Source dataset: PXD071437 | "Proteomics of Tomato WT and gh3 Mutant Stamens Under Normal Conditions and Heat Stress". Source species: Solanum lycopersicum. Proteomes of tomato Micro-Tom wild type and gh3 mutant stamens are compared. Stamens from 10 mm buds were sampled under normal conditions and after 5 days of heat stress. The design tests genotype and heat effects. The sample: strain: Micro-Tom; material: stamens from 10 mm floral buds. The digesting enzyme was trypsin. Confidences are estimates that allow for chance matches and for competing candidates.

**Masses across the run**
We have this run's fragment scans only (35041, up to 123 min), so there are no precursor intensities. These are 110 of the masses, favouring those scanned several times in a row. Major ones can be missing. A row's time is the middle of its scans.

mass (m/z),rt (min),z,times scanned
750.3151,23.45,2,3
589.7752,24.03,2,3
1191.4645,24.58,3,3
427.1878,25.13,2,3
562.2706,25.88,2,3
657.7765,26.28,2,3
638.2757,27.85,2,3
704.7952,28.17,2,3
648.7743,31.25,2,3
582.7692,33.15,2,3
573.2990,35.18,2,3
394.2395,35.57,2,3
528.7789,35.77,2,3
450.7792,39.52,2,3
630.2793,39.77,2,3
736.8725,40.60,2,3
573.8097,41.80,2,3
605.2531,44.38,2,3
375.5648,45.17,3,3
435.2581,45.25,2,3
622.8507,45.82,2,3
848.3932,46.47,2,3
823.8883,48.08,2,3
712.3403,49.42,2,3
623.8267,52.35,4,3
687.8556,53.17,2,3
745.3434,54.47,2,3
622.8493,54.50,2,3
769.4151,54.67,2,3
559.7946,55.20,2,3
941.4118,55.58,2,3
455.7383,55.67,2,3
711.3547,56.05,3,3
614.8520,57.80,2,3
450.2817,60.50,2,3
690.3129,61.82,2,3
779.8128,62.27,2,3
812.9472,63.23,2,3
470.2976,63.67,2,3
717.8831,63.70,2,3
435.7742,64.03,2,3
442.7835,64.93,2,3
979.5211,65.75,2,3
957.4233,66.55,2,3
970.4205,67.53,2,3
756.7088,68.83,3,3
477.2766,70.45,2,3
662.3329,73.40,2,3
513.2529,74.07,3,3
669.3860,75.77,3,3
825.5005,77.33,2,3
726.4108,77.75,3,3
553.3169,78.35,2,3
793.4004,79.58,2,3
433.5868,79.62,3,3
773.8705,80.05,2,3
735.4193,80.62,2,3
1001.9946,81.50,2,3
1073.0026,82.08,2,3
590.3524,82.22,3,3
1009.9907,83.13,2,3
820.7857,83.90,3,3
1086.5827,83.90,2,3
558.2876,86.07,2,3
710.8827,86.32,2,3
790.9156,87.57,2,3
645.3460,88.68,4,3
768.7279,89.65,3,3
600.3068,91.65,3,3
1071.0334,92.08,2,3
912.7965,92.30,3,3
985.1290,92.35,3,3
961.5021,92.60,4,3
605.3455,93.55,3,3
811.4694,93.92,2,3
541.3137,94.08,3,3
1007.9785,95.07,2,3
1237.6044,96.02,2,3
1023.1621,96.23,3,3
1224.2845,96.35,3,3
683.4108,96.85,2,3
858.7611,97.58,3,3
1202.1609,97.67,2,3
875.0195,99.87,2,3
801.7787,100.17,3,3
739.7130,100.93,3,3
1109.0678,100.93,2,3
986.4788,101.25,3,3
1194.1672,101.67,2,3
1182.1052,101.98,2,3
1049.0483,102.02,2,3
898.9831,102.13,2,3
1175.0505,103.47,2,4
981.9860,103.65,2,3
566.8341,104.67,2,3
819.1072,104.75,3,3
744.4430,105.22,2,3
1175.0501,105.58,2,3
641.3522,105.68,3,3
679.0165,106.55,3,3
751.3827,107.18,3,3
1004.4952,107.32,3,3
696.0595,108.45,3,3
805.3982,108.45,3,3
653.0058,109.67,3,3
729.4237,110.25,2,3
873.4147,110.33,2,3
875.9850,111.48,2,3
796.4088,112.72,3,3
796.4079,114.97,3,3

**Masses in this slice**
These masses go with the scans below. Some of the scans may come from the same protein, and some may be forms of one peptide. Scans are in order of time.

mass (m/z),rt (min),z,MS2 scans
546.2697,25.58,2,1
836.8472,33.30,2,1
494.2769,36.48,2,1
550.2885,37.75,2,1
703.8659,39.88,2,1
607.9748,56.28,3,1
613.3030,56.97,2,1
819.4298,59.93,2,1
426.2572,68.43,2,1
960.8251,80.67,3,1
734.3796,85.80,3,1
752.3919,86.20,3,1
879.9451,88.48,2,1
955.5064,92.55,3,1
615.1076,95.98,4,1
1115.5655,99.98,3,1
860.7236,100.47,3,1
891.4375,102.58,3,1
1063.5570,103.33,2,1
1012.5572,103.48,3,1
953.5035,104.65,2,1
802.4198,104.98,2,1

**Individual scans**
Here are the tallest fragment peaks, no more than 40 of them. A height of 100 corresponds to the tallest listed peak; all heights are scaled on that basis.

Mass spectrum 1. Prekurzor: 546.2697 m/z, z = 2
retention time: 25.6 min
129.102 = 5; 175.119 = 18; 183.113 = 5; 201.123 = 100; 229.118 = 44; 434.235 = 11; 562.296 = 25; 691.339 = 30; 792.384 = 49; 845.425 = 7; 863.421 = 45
Peak annotations: {"y1": 175.12, "y4": 434.24, "y5": 562.30, "y6": 691.34, "y7": 792.38, "y8": 863.42, "b2": 229.12, "a2": 201.12}
Top hit: DLATEQTASR
Confidence: very strong, 99%

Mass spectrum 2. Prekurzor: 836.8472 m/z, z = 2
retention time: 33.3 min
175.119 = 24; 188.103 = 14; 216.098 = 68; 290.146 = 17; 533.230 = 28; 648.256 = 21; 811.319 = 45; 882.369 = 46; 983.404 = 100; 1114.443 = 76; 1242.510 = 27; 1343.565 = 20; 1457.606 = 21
Peak annotations: {"y1": 175.12, "y2": 290.15, "y4": 533.23, "y5": 648.26, "y6": 811.32, "y8": 983.40, "y9": 1114.44, "y10": 1242.51, "y11": 1343.57, "y12": 1457.61, "b2": 216.10, "a2": 188.10}
Top hit: NTNTQMTAYDQDDR
Confidence: very strong, 99%

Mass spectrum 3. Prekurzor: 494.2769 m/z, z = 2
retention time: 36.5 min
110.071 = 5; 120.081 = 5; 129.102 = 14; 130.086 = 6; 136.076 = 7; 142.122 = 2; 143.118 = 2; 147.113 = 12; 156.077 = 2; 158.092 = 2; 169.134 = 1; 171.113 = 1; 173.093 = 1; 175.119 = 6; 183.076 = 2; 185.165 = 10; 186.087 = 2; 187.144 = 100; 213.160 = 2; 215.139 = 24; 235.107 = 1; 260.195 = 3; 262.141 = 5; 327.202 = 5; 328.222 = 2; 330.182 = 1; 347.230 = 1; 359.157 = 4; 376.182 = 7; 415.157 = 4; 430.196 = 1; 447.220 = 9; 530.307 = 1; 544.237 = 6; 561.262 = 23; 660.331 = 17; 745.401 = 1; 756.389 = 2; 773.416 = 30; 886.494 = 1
Peak annotations: {"y1": 147.11, "y2": 262.14, "y3": 376.18, "y4": 447.22, "y5": 561.26, "y6": 660.33, "y7": 773.42, "y8": 886.49, "b2": 215.14, "b3": 328.22, "y1-H2O": 129.10, "y1-NH3": 130.09, "y3-NH3": 359.16, "y4-NH3": 430.20, "y5-NH3": 544.24, "y7-NH3": 756.39, "a2": 187.14, "internal NA-CO": 158.09, "internal LV-CO": 185.17, "internal NA": 186.09, "internal LV": 213.16, "internal LVN": 327.20, "internal NAND": 415.16}
Top hit: TILVNANDK
Confidence: very strong, 99%

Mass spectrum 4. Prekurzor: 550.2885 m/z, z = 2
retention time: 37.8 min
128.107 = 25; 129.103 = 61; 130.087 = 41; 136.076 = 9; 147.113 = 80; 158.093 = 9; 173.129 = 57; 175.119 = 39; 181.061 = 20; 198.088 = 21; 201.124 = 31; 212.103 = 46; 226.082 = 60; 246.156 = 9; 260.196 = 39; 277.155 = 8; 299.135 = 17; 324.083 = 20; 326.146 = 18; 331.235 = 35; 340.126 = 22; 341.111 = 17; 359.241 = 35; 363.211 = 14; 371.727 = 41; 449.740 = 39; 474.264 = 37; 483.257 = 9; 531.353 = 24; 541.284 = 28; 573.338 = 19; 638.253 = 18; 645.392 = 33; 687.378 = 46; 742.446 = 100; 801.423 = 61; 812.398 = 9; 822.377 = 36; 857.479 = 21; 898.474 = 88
Peak annotations: {"y1": 147.11, "y2": 260.20, "y3": 331.24, "y5": 531.35, "y6": 645.39, "y7": 742.45, "y7^2+": 371.73, "y8": 857.48, "y1-H2O": 129.10, "y1-NH3": 130.09, "y7-NH3^2+": 363.21, "b2-NH3": 226.08, "b3-H2O": 340.13, "b3-NH3": 341.11, "b6-H2O": 638.25, "b8-H2O": 822.38, "p-H2O^2+": 541.28, "internal PN": 212.10, "internal PNS": 299.14, "internal PNSLA": 483.26}
Top hit: QNDPNSLALK
Confidence: very strong, 99%
Likely also present: VTPNNVDIAR, charge 2, m/z 549.80; its peaks: y1 175.12, b2 201.12, y2 246.16, y3 359.24, y4 474.26, y5 573.34, y6 687.38, y7 801.42, y8 898.47

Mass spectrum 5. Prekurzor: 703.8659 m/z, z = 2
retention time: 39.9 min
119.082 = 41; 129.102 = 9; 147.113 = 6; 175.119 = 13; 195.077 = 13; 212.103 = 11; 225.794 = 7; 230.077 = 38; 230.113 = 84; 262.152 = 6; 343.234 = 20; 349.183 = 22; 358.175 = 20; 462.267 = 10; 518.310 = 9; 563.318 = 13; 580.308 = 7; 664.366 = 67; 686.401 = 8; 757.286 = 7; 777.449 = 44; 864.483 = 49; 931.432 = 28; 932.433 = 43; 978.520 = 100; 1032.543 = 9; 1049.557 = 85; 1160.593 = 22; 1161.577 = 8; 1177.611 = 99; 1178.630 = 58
Peak annotations: {"y1": 175.12, "y2": 262.15, "y3": 349.18, "y4": 462.27, "y5": 563.32, "y6": 664.37, "y7": 777.45, "y8": 864.48, "y9": 978.52, "y10": 1049.56, "y11": 1177.61, "b2": 230.11, "b3": 358.18, "y10-NH3": 1032.54, "y11-NH3": 1160.59, "y11-H2O^2+": 580.31, "b2-H2O": 212.10}
Top hit: TQQANSITTLSSR
Confidence: very strong, 99%

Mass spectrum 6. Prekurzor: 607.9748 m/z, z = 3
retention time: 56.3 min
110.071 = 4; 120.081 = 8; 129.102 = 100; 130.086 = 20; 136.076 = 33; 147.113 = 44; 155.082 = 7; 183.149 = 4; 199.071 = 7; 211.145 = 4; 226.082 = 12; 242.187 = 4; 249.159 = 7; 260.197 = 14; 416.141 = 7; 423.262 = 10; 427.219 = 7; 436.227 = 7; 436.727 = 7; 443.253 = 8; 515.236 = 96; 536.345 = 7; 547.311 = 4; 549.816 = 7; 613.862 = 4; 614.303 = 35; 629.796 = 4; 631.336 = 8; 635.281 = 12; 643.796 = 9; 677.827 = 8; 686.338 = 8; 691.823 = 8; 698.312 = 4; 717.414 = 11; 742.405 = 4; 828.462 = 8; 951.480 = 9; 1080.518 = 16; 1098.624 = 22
Peak annotations: {"y1": 147.11, "y2": 260.20, "y3": 423.26, "y4": 536.35, "y8": 951.48, "y9": 1080.52, "b4": 515.24, "b5": 614.30, "b6": 742.41, "b7^2+": 436.23, "b11^2+": 643.80, "y1-H2O": 129.10, "y1-NH3": 130.09, "y2-H2O": 242.19, "b7-H2O^2+": 427.22, "b11-NH3^2+": 635.28, "b12-NH3^2+": 691.82, "internal DDNA": 416.14, "imm(Y)": 136.08, "b7^2+ 13C": 436.73}
Top hit: RGWDVKEDDNALYIK
Confidence: very strong, 99%

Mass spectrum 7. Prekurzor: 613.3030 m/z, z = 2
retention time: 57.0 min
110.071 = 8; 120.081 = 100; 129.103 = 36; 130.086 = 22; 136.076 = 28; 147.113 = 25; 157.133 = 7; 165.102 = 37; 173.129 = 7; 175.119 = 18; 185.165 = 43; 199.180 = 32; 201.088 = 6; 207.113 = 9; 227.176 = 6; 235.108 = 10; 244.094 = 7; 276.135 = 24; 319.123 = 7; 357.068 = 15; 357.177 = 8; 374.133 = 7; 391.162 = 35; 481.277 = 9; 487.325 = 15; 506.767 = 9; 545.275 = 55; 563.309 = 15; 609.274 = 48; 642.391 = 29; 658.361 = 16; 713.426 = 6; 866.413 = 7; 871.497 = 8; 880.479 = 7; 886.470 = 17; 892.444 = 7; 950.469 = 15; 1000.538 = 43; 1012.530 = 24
Peak annotations: {"y1": 147.11, "y5": 609.27, "y8": 950.47, "b2": 276.14, "b3": 391.16, "y1-H2O": 129.10, "y1-NH3": 130.09, "y5-CH4SO": 545.28, "y6-CH4SO": 658.36, "y8-CH4SO": 886.47, "b3-NH3": 374.13, "internal QDL": 357.18, "imm(F)": 120.08}
Top hit: FQDLLPAM(+15.99)M(+15.99)K
Confidence: strong, 90%

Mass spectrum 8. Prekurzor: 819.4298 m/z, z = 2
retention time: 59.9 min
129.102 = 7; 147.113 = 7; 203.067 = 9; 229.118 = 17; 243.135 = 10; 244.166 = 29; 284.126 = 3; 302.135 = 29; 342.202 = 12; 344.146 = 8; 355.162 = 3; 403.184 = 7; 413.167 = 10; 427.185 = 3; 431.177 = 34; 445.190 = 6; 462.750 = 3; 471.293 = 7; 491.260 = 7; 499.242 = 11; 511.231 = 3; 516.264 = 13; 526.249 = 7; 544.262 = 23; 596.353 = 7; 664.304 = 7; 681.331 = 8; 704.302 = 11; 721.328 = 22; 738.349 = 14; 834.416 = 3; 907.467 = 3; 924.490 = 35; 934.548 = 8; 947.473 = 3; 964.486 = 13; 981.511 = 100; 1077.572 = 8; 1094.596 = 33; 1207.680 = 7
Peak annotations: {"y1": 147.11, "y2": 244.17, "y4": 471.29, "y8": 924.49, "y8^2+": 462.75, "y9": 981.51, "y9^2+": 491.26, "y10": 1094.60, "y11": 1207.68, "b2": 203.07, "b3": 302.14, "b4": 431.18, "b5": 544.26, "y1-H2O": 129.10, "y9-NH3": 964.49, "y10-NH3": 1077.57, "b3-H2O": 284.13, "b4-H2O": 413.17, "b5-H2O": 526.25, "a4": 403.18, "a5": 516.26, "internal VE": 229.12, "internal EL": 243.14, "internal VEL": 342.20, "internal DVE": 344.15, "internal PNNQNL": 681.33}
Top hit: SDVELLGPNNQNLPK
Confidence: very strong, 99%

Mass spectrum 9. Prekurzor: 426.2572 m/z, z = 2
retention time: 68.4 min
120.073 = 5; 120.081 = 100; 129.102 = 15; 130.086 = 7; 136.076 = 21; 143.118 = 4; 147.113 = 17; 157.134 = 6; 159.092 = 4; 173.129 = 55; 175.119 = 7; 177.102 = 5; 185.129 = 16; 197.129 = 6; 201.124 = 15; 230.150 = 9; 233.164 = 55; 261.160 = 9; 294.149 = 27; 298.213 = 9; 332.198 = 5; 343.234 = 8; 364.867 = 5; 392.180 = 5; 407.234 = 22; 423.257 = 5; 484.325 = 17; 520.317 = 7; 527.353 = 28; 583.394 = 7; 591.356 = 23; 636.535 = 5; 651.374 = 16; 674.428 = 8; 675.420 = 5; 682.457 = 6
Peak annotations: {"y1": 147.11, "y2": 294.15, "y3": 407.23, "y4": 520.32, "y5": 591.36, "b2": 261.16, "b3": 332.20, "y1-H2O": 129.10, "y1-NH3": 130.09, "y2-CH4SO": 230.15, "y3-CH4SO": 343.23, "y5-CH4SO": 527.35, "y6-CH4SO": 674.43, "a2": 233.16, "internal AI-CO": 157.13, "internal AI": 185.13, "internal AIL": 298.21, "imm(F)": 120.08}
Top hit: LFAILM(+15.99)K
Confidence: very strong, 99%

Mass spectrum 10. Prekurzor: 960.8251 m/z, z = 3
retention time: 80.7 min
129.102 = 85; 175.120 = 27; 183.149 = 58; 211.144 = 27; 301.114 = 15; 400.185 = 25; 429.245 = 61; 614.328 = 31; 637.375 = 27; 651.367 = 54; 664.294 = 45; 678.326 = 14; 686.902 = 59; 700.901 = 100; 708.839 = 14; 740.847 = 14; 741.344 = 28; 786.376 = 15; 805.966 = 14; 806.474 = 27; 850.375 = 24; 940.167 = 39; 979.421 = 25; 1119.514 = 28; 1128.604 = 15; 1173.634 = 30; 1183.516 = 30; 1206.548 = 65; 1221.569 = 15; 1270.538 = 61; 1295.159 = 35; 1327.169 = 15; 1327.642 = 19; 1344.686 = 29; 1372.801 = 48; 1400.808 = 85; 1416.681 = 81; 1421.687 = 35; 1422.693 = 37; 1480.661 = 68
Peak annotations: nothing assigned
Top hit: no peptide assigned

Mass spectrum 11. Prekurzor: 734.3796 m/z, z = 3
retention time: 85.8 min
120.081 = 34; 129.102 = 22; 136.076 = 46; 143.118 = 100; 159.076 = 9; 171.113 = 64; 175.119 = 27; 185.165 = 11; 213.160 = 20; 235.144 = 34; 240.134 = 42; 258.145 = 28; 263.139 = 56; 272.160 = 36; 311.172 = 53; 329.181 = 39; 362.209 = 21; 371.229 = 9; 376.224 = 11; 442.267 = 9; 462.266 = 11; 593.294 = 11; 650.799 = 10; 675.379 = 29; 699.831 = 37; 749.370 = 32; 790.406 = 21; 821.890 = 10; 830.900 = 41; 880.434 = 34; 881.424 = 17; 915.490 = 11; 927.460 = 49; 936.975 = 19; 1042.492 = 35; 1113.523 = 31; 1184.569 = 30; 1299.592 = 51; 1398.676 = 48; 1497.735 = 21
Peak annotations: {"y1": 175.12, "y4": 462.27, "y6": 675.38, "y7": 790.41, "y8": 927.46, "y9": 1042.49, "y10": 1113.52, "y11": 1184.57, "y12": 1299.59, "y13^2+": 699.83, "y14": 1497.74, "y14^2+": 749.37, "y15^2+": 830.90, "y16^2+": 880.43, "y17^2+": 936.98, "b2": 171.11, "b3": 258.15, "b4": 329.18, "b5": 442.27, "y15-H2O^2+": 821.89, "b3-H2O": 240.13, "b4-H2O": 311.17, "a2": 143.12, "internal SA": 159.08, "internal IV-CO": 185.17, "internal IV": 213.16, "internal VY-CO": 235.14, "internal VY": 263.14, "internal SAI": 272.16, "internal VYV": 362.21, "internal VSAI": 371.23, "internal IVY": 376.22, "imm(Y)": 136.08}
Top hit: AVSAIVYVVDAADHDNVSISR
Confidence: very strong, 99%

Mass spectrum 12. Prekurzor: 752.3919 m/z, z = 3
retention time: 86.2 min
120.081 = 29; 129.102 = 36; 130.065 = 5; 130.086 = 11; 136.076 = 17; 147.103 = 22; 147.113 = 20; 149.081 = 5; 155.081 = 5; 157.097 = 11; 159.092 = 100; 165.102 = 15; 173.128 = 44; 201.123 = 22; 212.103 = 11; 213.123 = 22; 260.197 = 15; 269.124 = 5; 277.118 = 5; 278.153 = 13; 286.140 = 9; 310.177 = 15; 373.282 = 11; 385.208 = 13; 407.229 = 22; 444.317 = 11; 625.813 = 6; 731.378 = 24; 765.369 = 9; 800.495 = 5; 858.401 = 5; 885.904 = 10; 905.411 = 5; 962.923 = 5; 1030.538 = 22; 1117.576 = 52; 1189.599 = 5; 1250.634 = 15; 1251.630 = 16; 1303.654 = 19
Peak annotations: nothing assigned
Top hit: no reliable match

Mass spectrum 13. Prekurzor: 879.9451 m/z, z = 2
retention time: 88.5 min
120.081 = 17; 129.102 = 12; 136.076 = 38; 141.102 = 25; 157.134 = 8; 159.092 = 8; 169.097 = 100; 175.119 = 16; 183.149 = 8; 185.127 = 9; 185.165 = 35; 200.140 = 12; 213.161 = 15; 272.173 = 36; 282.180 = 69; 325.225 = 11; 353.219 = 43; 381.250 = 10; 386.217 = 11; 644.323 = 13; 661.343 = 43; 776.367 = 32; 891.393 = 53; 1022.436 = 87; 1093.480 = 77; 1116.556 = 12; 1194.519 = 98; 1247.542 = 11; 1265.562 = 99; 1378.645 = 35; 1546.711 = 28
Peak annotations: {"y1": 175.12, "y2": 272.17, "y3": 386.22, "y5": 661.34, "y6": 776.37, "y7": 891.39, "y8": 1022.44, "y9": 1093.48, "y10": 1194.52, "y11": 1265.56, "y12": 1378.65, "y14": 1546.71, "b2": 213.16, "b4": 381.25, "y5-NH3": 644.32, "y11-H2O": 1247.54, "a2": 185.17, "internal PA-CO": 141.10, "internal AL-CO": 157.13, "internal PA": 169.10, "internal AL": 185.13, "internal LPA": 282.18, "internal PALA": 353.22, "imm(F)": 120.08}
Top hit: VLPALATAMDDFQNPR
Confidence: very strong, 99%

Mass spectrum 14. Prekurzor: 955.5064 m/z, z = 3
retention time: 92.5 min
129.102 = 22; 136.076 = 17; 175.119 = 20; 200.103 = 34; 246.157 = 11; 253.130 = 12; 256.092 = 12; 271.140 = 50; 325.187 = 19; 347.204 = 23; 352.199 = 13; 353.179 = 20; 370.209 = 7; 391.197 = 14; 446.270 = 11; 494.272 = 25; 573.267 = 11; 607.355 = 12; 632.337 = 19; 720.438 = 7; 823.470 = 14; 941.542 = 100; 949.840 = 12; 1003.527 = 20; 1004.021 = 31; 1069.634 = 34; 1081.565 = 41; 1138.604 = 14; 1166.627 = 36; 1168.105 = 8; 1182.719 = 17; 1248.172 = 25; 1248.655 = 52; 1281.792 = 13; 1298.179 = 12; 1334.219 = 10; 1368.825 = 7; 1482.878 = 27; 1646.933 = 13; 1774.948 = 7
Peak annotations: {"y1": 175.12, "y4": 446.27, "y6": 632.34, "y9": 941.54, "y10": 1069.63, "y11": 1182.72, "y12": 1281.79, "y13": 1368.83, "y15": 1482.88, "y16^2+": 823.47, "y19^2+": 1003.53, "y21^2+": 1081.57, "y23^2+": 1166.63, "b2": 200.10, "b3": 271.14, "b4": 370.21, "b3-H2O": 253.13, "b4-H2O": 352.20, "b4-NH3": 353.18, "b6-NH3": 573.27, "p-NH3^3+": 949.84, "internal AVYG": 391.20, "imm(Y)": 136.08, "y19^2+ 13C": 1004.02}
Top hit: QAAVYGLGVC(+57.02)AEYGGSVIKPLVGEALSR
Confidence: very strong, 99%

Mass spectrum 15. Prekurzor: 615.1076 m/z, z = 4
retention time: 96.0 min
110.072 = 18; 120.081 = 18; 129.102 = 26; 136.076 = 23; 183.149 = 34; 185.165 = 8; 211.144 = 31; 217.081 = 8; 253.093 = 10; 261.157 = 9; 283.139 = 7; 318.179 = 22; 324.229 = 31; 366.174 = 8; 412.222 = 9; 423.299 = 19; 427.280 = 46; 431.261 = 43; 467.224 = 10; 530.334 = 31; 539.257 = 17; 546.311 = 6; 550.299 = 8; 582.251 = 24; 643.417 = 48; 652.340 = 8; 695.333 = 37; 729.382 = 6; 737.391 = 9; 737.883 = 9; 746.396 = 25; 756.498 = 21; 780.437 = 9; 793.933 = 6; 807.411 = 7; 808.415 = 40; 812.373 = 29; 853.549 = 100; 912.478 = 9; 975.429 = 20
Peak annotations: {"y2": 261.16, "y3": 318.18, "y4": 431.26, "y5": 530.33, "y6": 643.42, "y7": 756.50, "y8": 853.55, "y8^2+": 427.28, "b2": 217.08, "b4": 467.22, "b5": 582.25, "b6": 695.33, "b7": 808.42, "b14^2+": 746.40, "y1-H2O": 129.10, "b12-NH3^2+": 652.34, "b14-H2O^2+": 737.39, "b14-NH3^2+": 737.88, "b15-H2O^2+": 793.93, "internal IP-CO": 183.15, "internal IP": 211.14, "internal HD": 253.09, "internal IPL": 324.23, "internal IHD": 366.17, "internal PSLN": 412.22, "internal PLLV": 423.30, "imm(H)": 110.07}
Top hit: SEIHDLLSKPSLNGIPLLVLGNK
Confidence: very strong, 99%

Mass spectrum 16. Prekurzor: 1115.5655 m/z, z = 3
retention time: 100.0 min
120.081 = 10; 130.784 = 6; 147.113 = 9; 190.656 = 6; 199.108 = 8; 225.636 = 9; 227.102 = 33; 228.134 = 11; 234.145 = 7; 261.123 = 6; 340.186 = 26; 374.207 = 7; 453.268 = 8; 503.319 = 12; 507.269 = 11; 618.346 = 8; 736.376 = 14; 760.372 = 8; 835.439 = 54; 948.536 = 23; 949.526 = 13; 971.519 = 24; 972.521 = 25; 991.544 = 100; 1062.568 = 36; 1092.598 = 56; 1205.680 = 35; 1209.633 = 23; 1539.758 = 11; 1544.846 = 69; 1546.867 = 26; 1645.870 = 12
Peak annotations: {"y1": 147.11, "y2": 234.15, "y5": 503.32, "y6": 618.35, "y9": 991.54, "y10": 1092.60, "y11": 1205.68, "y14": 1544.85, "b2": 228.13, "b5": 507.27, "b8": 736.38, "b9": 835.44, "b10": 948.54, "b11": 1062.57, "b12": 1209.63, "b15": 1539.76, "internal TP": 199.11, "internal PE": 227.10, "internal PY": 261.12, "internal PEI": 340.19, "internal PYL": 374.21, "internal PEIL": 453.27, "imm(F)": 120.08}
Top hit: VQAHAASAVLNFSENC(+57.02)TPEILTPYLDGIVSK
Confidence: very strong, 99%

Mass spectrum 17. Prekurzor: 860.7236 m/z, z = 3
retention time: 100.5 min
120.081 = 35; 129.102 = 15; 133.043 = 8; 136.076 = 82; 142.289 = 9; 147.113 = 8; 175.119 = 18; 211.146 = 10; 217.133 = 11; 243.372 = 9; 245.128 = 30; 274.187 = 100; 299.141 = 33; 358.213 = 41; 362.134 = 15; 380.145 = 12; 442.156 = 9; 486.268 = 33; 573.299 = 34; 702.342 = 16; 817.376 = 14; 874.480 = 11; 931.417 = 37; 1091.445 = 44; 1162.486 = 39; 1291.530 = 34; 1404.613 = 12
Peak annotations: {"y1": 175.12, "y2": 274.19, "y4": 486.27, "y5": 573.30, "y6": 702.34, "y7": 817.38, "y8": 931.42, "y9": 1091.45, "y10": 1162.49, "y11": 1291.53, "y12": 1404.61, "b3": 442.16, "a2": 299.14, "internal LP": 211.15, "internal PF-CO": 217.13, "internal PF": 245.13, "internal LPF": 358.21, "internal YDT-H2O": 362.13, "internal YDT": 380.15, "imm(F)": 120.08, "imm(C(cam))": 133.04, "imm(Y)": 136.08}
Top hit: YYDTYLPFLLEAC(+57.02)NDESPDVR
Confidence: very strong, 99%

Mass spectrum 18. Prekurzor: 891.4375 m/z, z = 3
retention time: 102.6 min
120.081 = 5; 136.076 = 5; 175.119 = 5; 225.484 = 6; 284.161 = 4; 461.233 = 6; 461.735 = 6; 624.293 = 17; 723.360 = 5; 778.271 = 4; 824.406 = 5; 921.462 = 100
Peak annotations: {"y1": 175.12, "y5": 624.29, "y6": 723.36, "y7": 824.41, "y8": 921.46, "y8^2+": 461.23, "b3-H2O": 284.16, "imm(F)": 120.08, "imm(Y)": 136.08, "y8^2+ 13C": 461.74}
Top hit: TSLVNVIATGGYSEDMIPTVGFNMR
Confidence: weak, 60%

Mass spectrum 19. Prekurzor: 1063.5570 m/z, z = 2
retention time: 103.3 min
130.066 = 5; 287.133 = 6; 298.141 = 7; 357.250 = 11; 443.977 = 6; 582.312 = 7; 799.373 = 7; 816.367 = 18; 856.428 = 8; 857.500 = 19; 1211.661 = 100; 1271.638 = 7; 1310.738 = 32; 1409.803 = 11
Peak annotations: {"y3": 357.25, "y7": 857.50, "y10": 1211.66, "y11": 1310.74, "y12": 1409.80, "b8": 816.37, "b3-H2O": 298.14, "internal SAQ": 287.13}
Top hit: DSIDSAQVVPAWLNC(+57.02)LPIK
Confidence: strong, 90%

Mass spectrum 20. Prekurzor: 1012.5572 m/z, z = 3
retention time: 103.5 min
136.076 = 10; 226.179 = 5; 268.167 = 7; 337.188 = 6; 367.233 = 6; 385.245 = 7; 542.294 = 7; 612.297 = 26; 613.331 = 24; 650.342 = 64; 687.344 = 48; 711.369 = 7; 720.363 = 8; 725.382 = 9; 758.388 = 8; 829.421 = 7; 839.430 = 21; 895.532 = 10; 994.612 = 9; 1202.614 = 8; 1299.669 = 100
Peak annotations: {"y5": 687.34, "y6": 758.39, "y7": 829.42, "y10": 1202.61, "y11": 1299.67, "y11^2+": 650.34, "b4": 385.25, "b4-H2O": 367.23, "b10-H2O": 895.53, "b11-H2O": 994.61, "internal PVA": 268.17, "internal PPYLA": 542.29, "internal PVASEQ": 612.30, "internal PPYLAA": 613.33, "imm(Y)": 136.08}
Top hit: LSIALGGSTIVPVASEQLPPYLAAPEWQK
Confidence: weak, 60%

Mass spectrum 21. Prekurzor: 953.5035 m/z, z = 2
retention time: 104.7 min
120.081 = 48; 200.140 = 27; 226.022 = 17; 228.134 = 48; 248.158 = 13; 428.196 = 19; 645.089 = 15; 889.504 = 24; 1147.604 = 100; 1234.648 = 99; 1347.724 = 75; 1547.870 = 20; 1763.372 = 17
Peak annotations: {"y10": 1147.60, "y11": 1234.65, "y12": 1347.72, "y14": 1547.87, "b2": 228.13, "b4-H2O": 428.20, "a2": 200.14}
Top hit: NIMSILSPGVNYLISER
Confidence: strong, 90%

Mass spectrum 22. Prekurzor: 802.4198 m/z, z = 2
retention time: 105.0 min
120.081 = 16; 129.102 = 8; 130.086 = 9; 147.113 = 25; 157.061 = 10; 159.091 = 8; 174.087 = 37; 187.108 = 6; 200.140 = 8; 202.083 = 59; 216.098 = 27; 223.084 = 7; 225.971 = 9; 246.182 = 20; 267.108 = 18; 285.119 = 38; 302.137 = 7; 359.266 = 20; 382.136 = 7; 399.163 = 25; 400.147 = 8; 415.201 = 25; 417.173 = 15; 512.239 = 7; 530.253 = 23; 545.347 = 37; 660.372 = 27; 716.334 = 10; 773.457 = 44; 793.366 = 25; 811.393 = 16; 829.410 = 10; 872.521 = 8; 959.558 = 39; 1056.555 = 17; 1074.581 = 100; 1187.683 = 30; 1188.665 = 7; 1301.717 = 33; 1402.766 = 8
Peak annotations: {"y1": 147.11, "y2": 246.18, "y3": 359.27, "y4": 545.35, "y5": 660.37, "y6": 773.46, "y7": 872.52, "y8": 959.56, "y9": 1074.58, "y10": 1187.68, "y11": 1301.72, "y12": 1402.77, "b2": 202.08, "b4": 417.17, "b5": 530.25, "y1-H2O": 129.10, "y1-NH3": 130.09, "b3-H2O": 285.12, "b4-H2O": 399.16, "b4-NH3": 400.15, "a2": 174.09, "internal SV": 187.11, "internal TN": 216.10, "internal DSV": 302.14, "internal IDW": 415.20, "imm(W)": 159.09}
Top hit: NSTNIDSVIDWLVK
Confidence: very strong, 99%

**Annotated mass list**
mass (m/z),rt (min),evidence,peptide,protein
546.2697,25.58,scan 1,DLATEQTASR,TOG domain-containing protein (A0A3Q7ED56)
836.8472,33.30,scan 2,NTNTQMTAYDQDDR,LEMTSHP
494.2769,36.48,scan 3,TILVNANDK,TOG domain-containing protein (A0A3Q7ED56)
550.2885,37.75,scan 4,QNDPNSLALK,TOG domain-containing protein (A0A3Q7ED56)
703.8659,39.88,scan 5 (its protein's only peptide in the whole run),TQQANSITTLSSR,Coatomer subunit beta (A0A3Q7ERR1) (rests on one peptide)
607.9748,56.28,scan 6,RGWDVKEDDNALYIK,LEMTSHP
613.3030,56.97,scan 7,FQDLLPAM(+15.99)M(+15.99)K,TOG domain-containing protein (A0A3Q7ED56)
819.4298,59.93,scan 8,SDVELLGPNNQNLPK,TOG domain-containing protein (A0A3Q7ED56)
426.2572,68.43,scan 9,LFAILM(+15.99)K,TOG domain-containing protein (A0A3Q7ED56)
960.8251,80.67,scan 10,unknown,-
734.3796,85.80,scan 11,AVSAIVYVVDAADHDNVSISR,Uncharacterized protein (A0A3Q7FGD5)
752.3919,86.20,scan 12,unknown,-
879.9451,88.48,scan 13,VLPALATAMDDFQNPR,TOG domain-containing protein (A0A3Q7ED56)
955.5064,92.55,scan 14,QAAVYGLGVC(+57.02)AEYGGSVIKPLVGEALSR,TOG domain-containing protein (A0A3Q7ED56)
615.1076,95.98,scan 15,SEIHDLLSKPSLNGIPLLVLGNK,Uncharacterized protein (A0A3Q7FGD5)
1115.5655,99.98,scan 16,VQAHAASAVLNFSENC(+57.02)TPEILTPYLDGIVSK,TOG domain-containing protein (A0A3Q7ED56)
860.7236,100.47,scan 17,YYDTYLPFLLEAC(+57.02)NDESPDVR,TOG domain-containing protein (A0A3Q7ED56)
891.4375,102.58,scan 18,TSLVNVIATGGYSEDMIPTVGFNMR (uncertain),"Uncharacterized protein (A0A3Q7FGD5), if the peptide is right"
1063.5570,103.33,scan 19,DSIDSAQVVPAWLNC(+57.02)LPIK,TOG domain-containing protein (A0A3Q7ED56)
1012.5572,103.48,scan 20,LSIALGGSTIVPVASEQLPPYLAAPEWQK (uncertain),"TOG domain-containing protein (A0A3Q7ED56), if the peptide is right"
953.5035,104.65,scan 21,NIMSILSPGVNYLISER,Nuclear pore complex protein NUP205 (A0A3Q7J2D3)
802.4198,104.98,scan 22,NSTNIDSVIDWLVK,Uncharacterized protein (A0A3Q7FGD5)

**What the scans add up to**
- Scans 1, 3, 4, 7, 8, 9, 13, 14, 16, 17 and 19: 11 peptides of TOG domain-containing protein (LOC101262450, A0A3Q7ED56). These scans cover residues 46-55, 220-229, 317-323, 456-502, 546-554, 915-963, 998-1016, 1036-1050 and 1064-1073 of its 1111 residues. Scan 20 may belong here too.
- Scans 2 and 6: 2 peptides of Mitochondrial small heat shock protein (LEMTSHP, O80432). These scans cover residues 32-45 and 111-125 of its 210 residues.
- Scans 11, 15 and 22: 3 peptides of Uncharacterized protein (LOC101266697, A0A3Q7FGD5). These scans cover residues 87-130 and 165-178 of its 184 residues. Scan 18 may belong here too.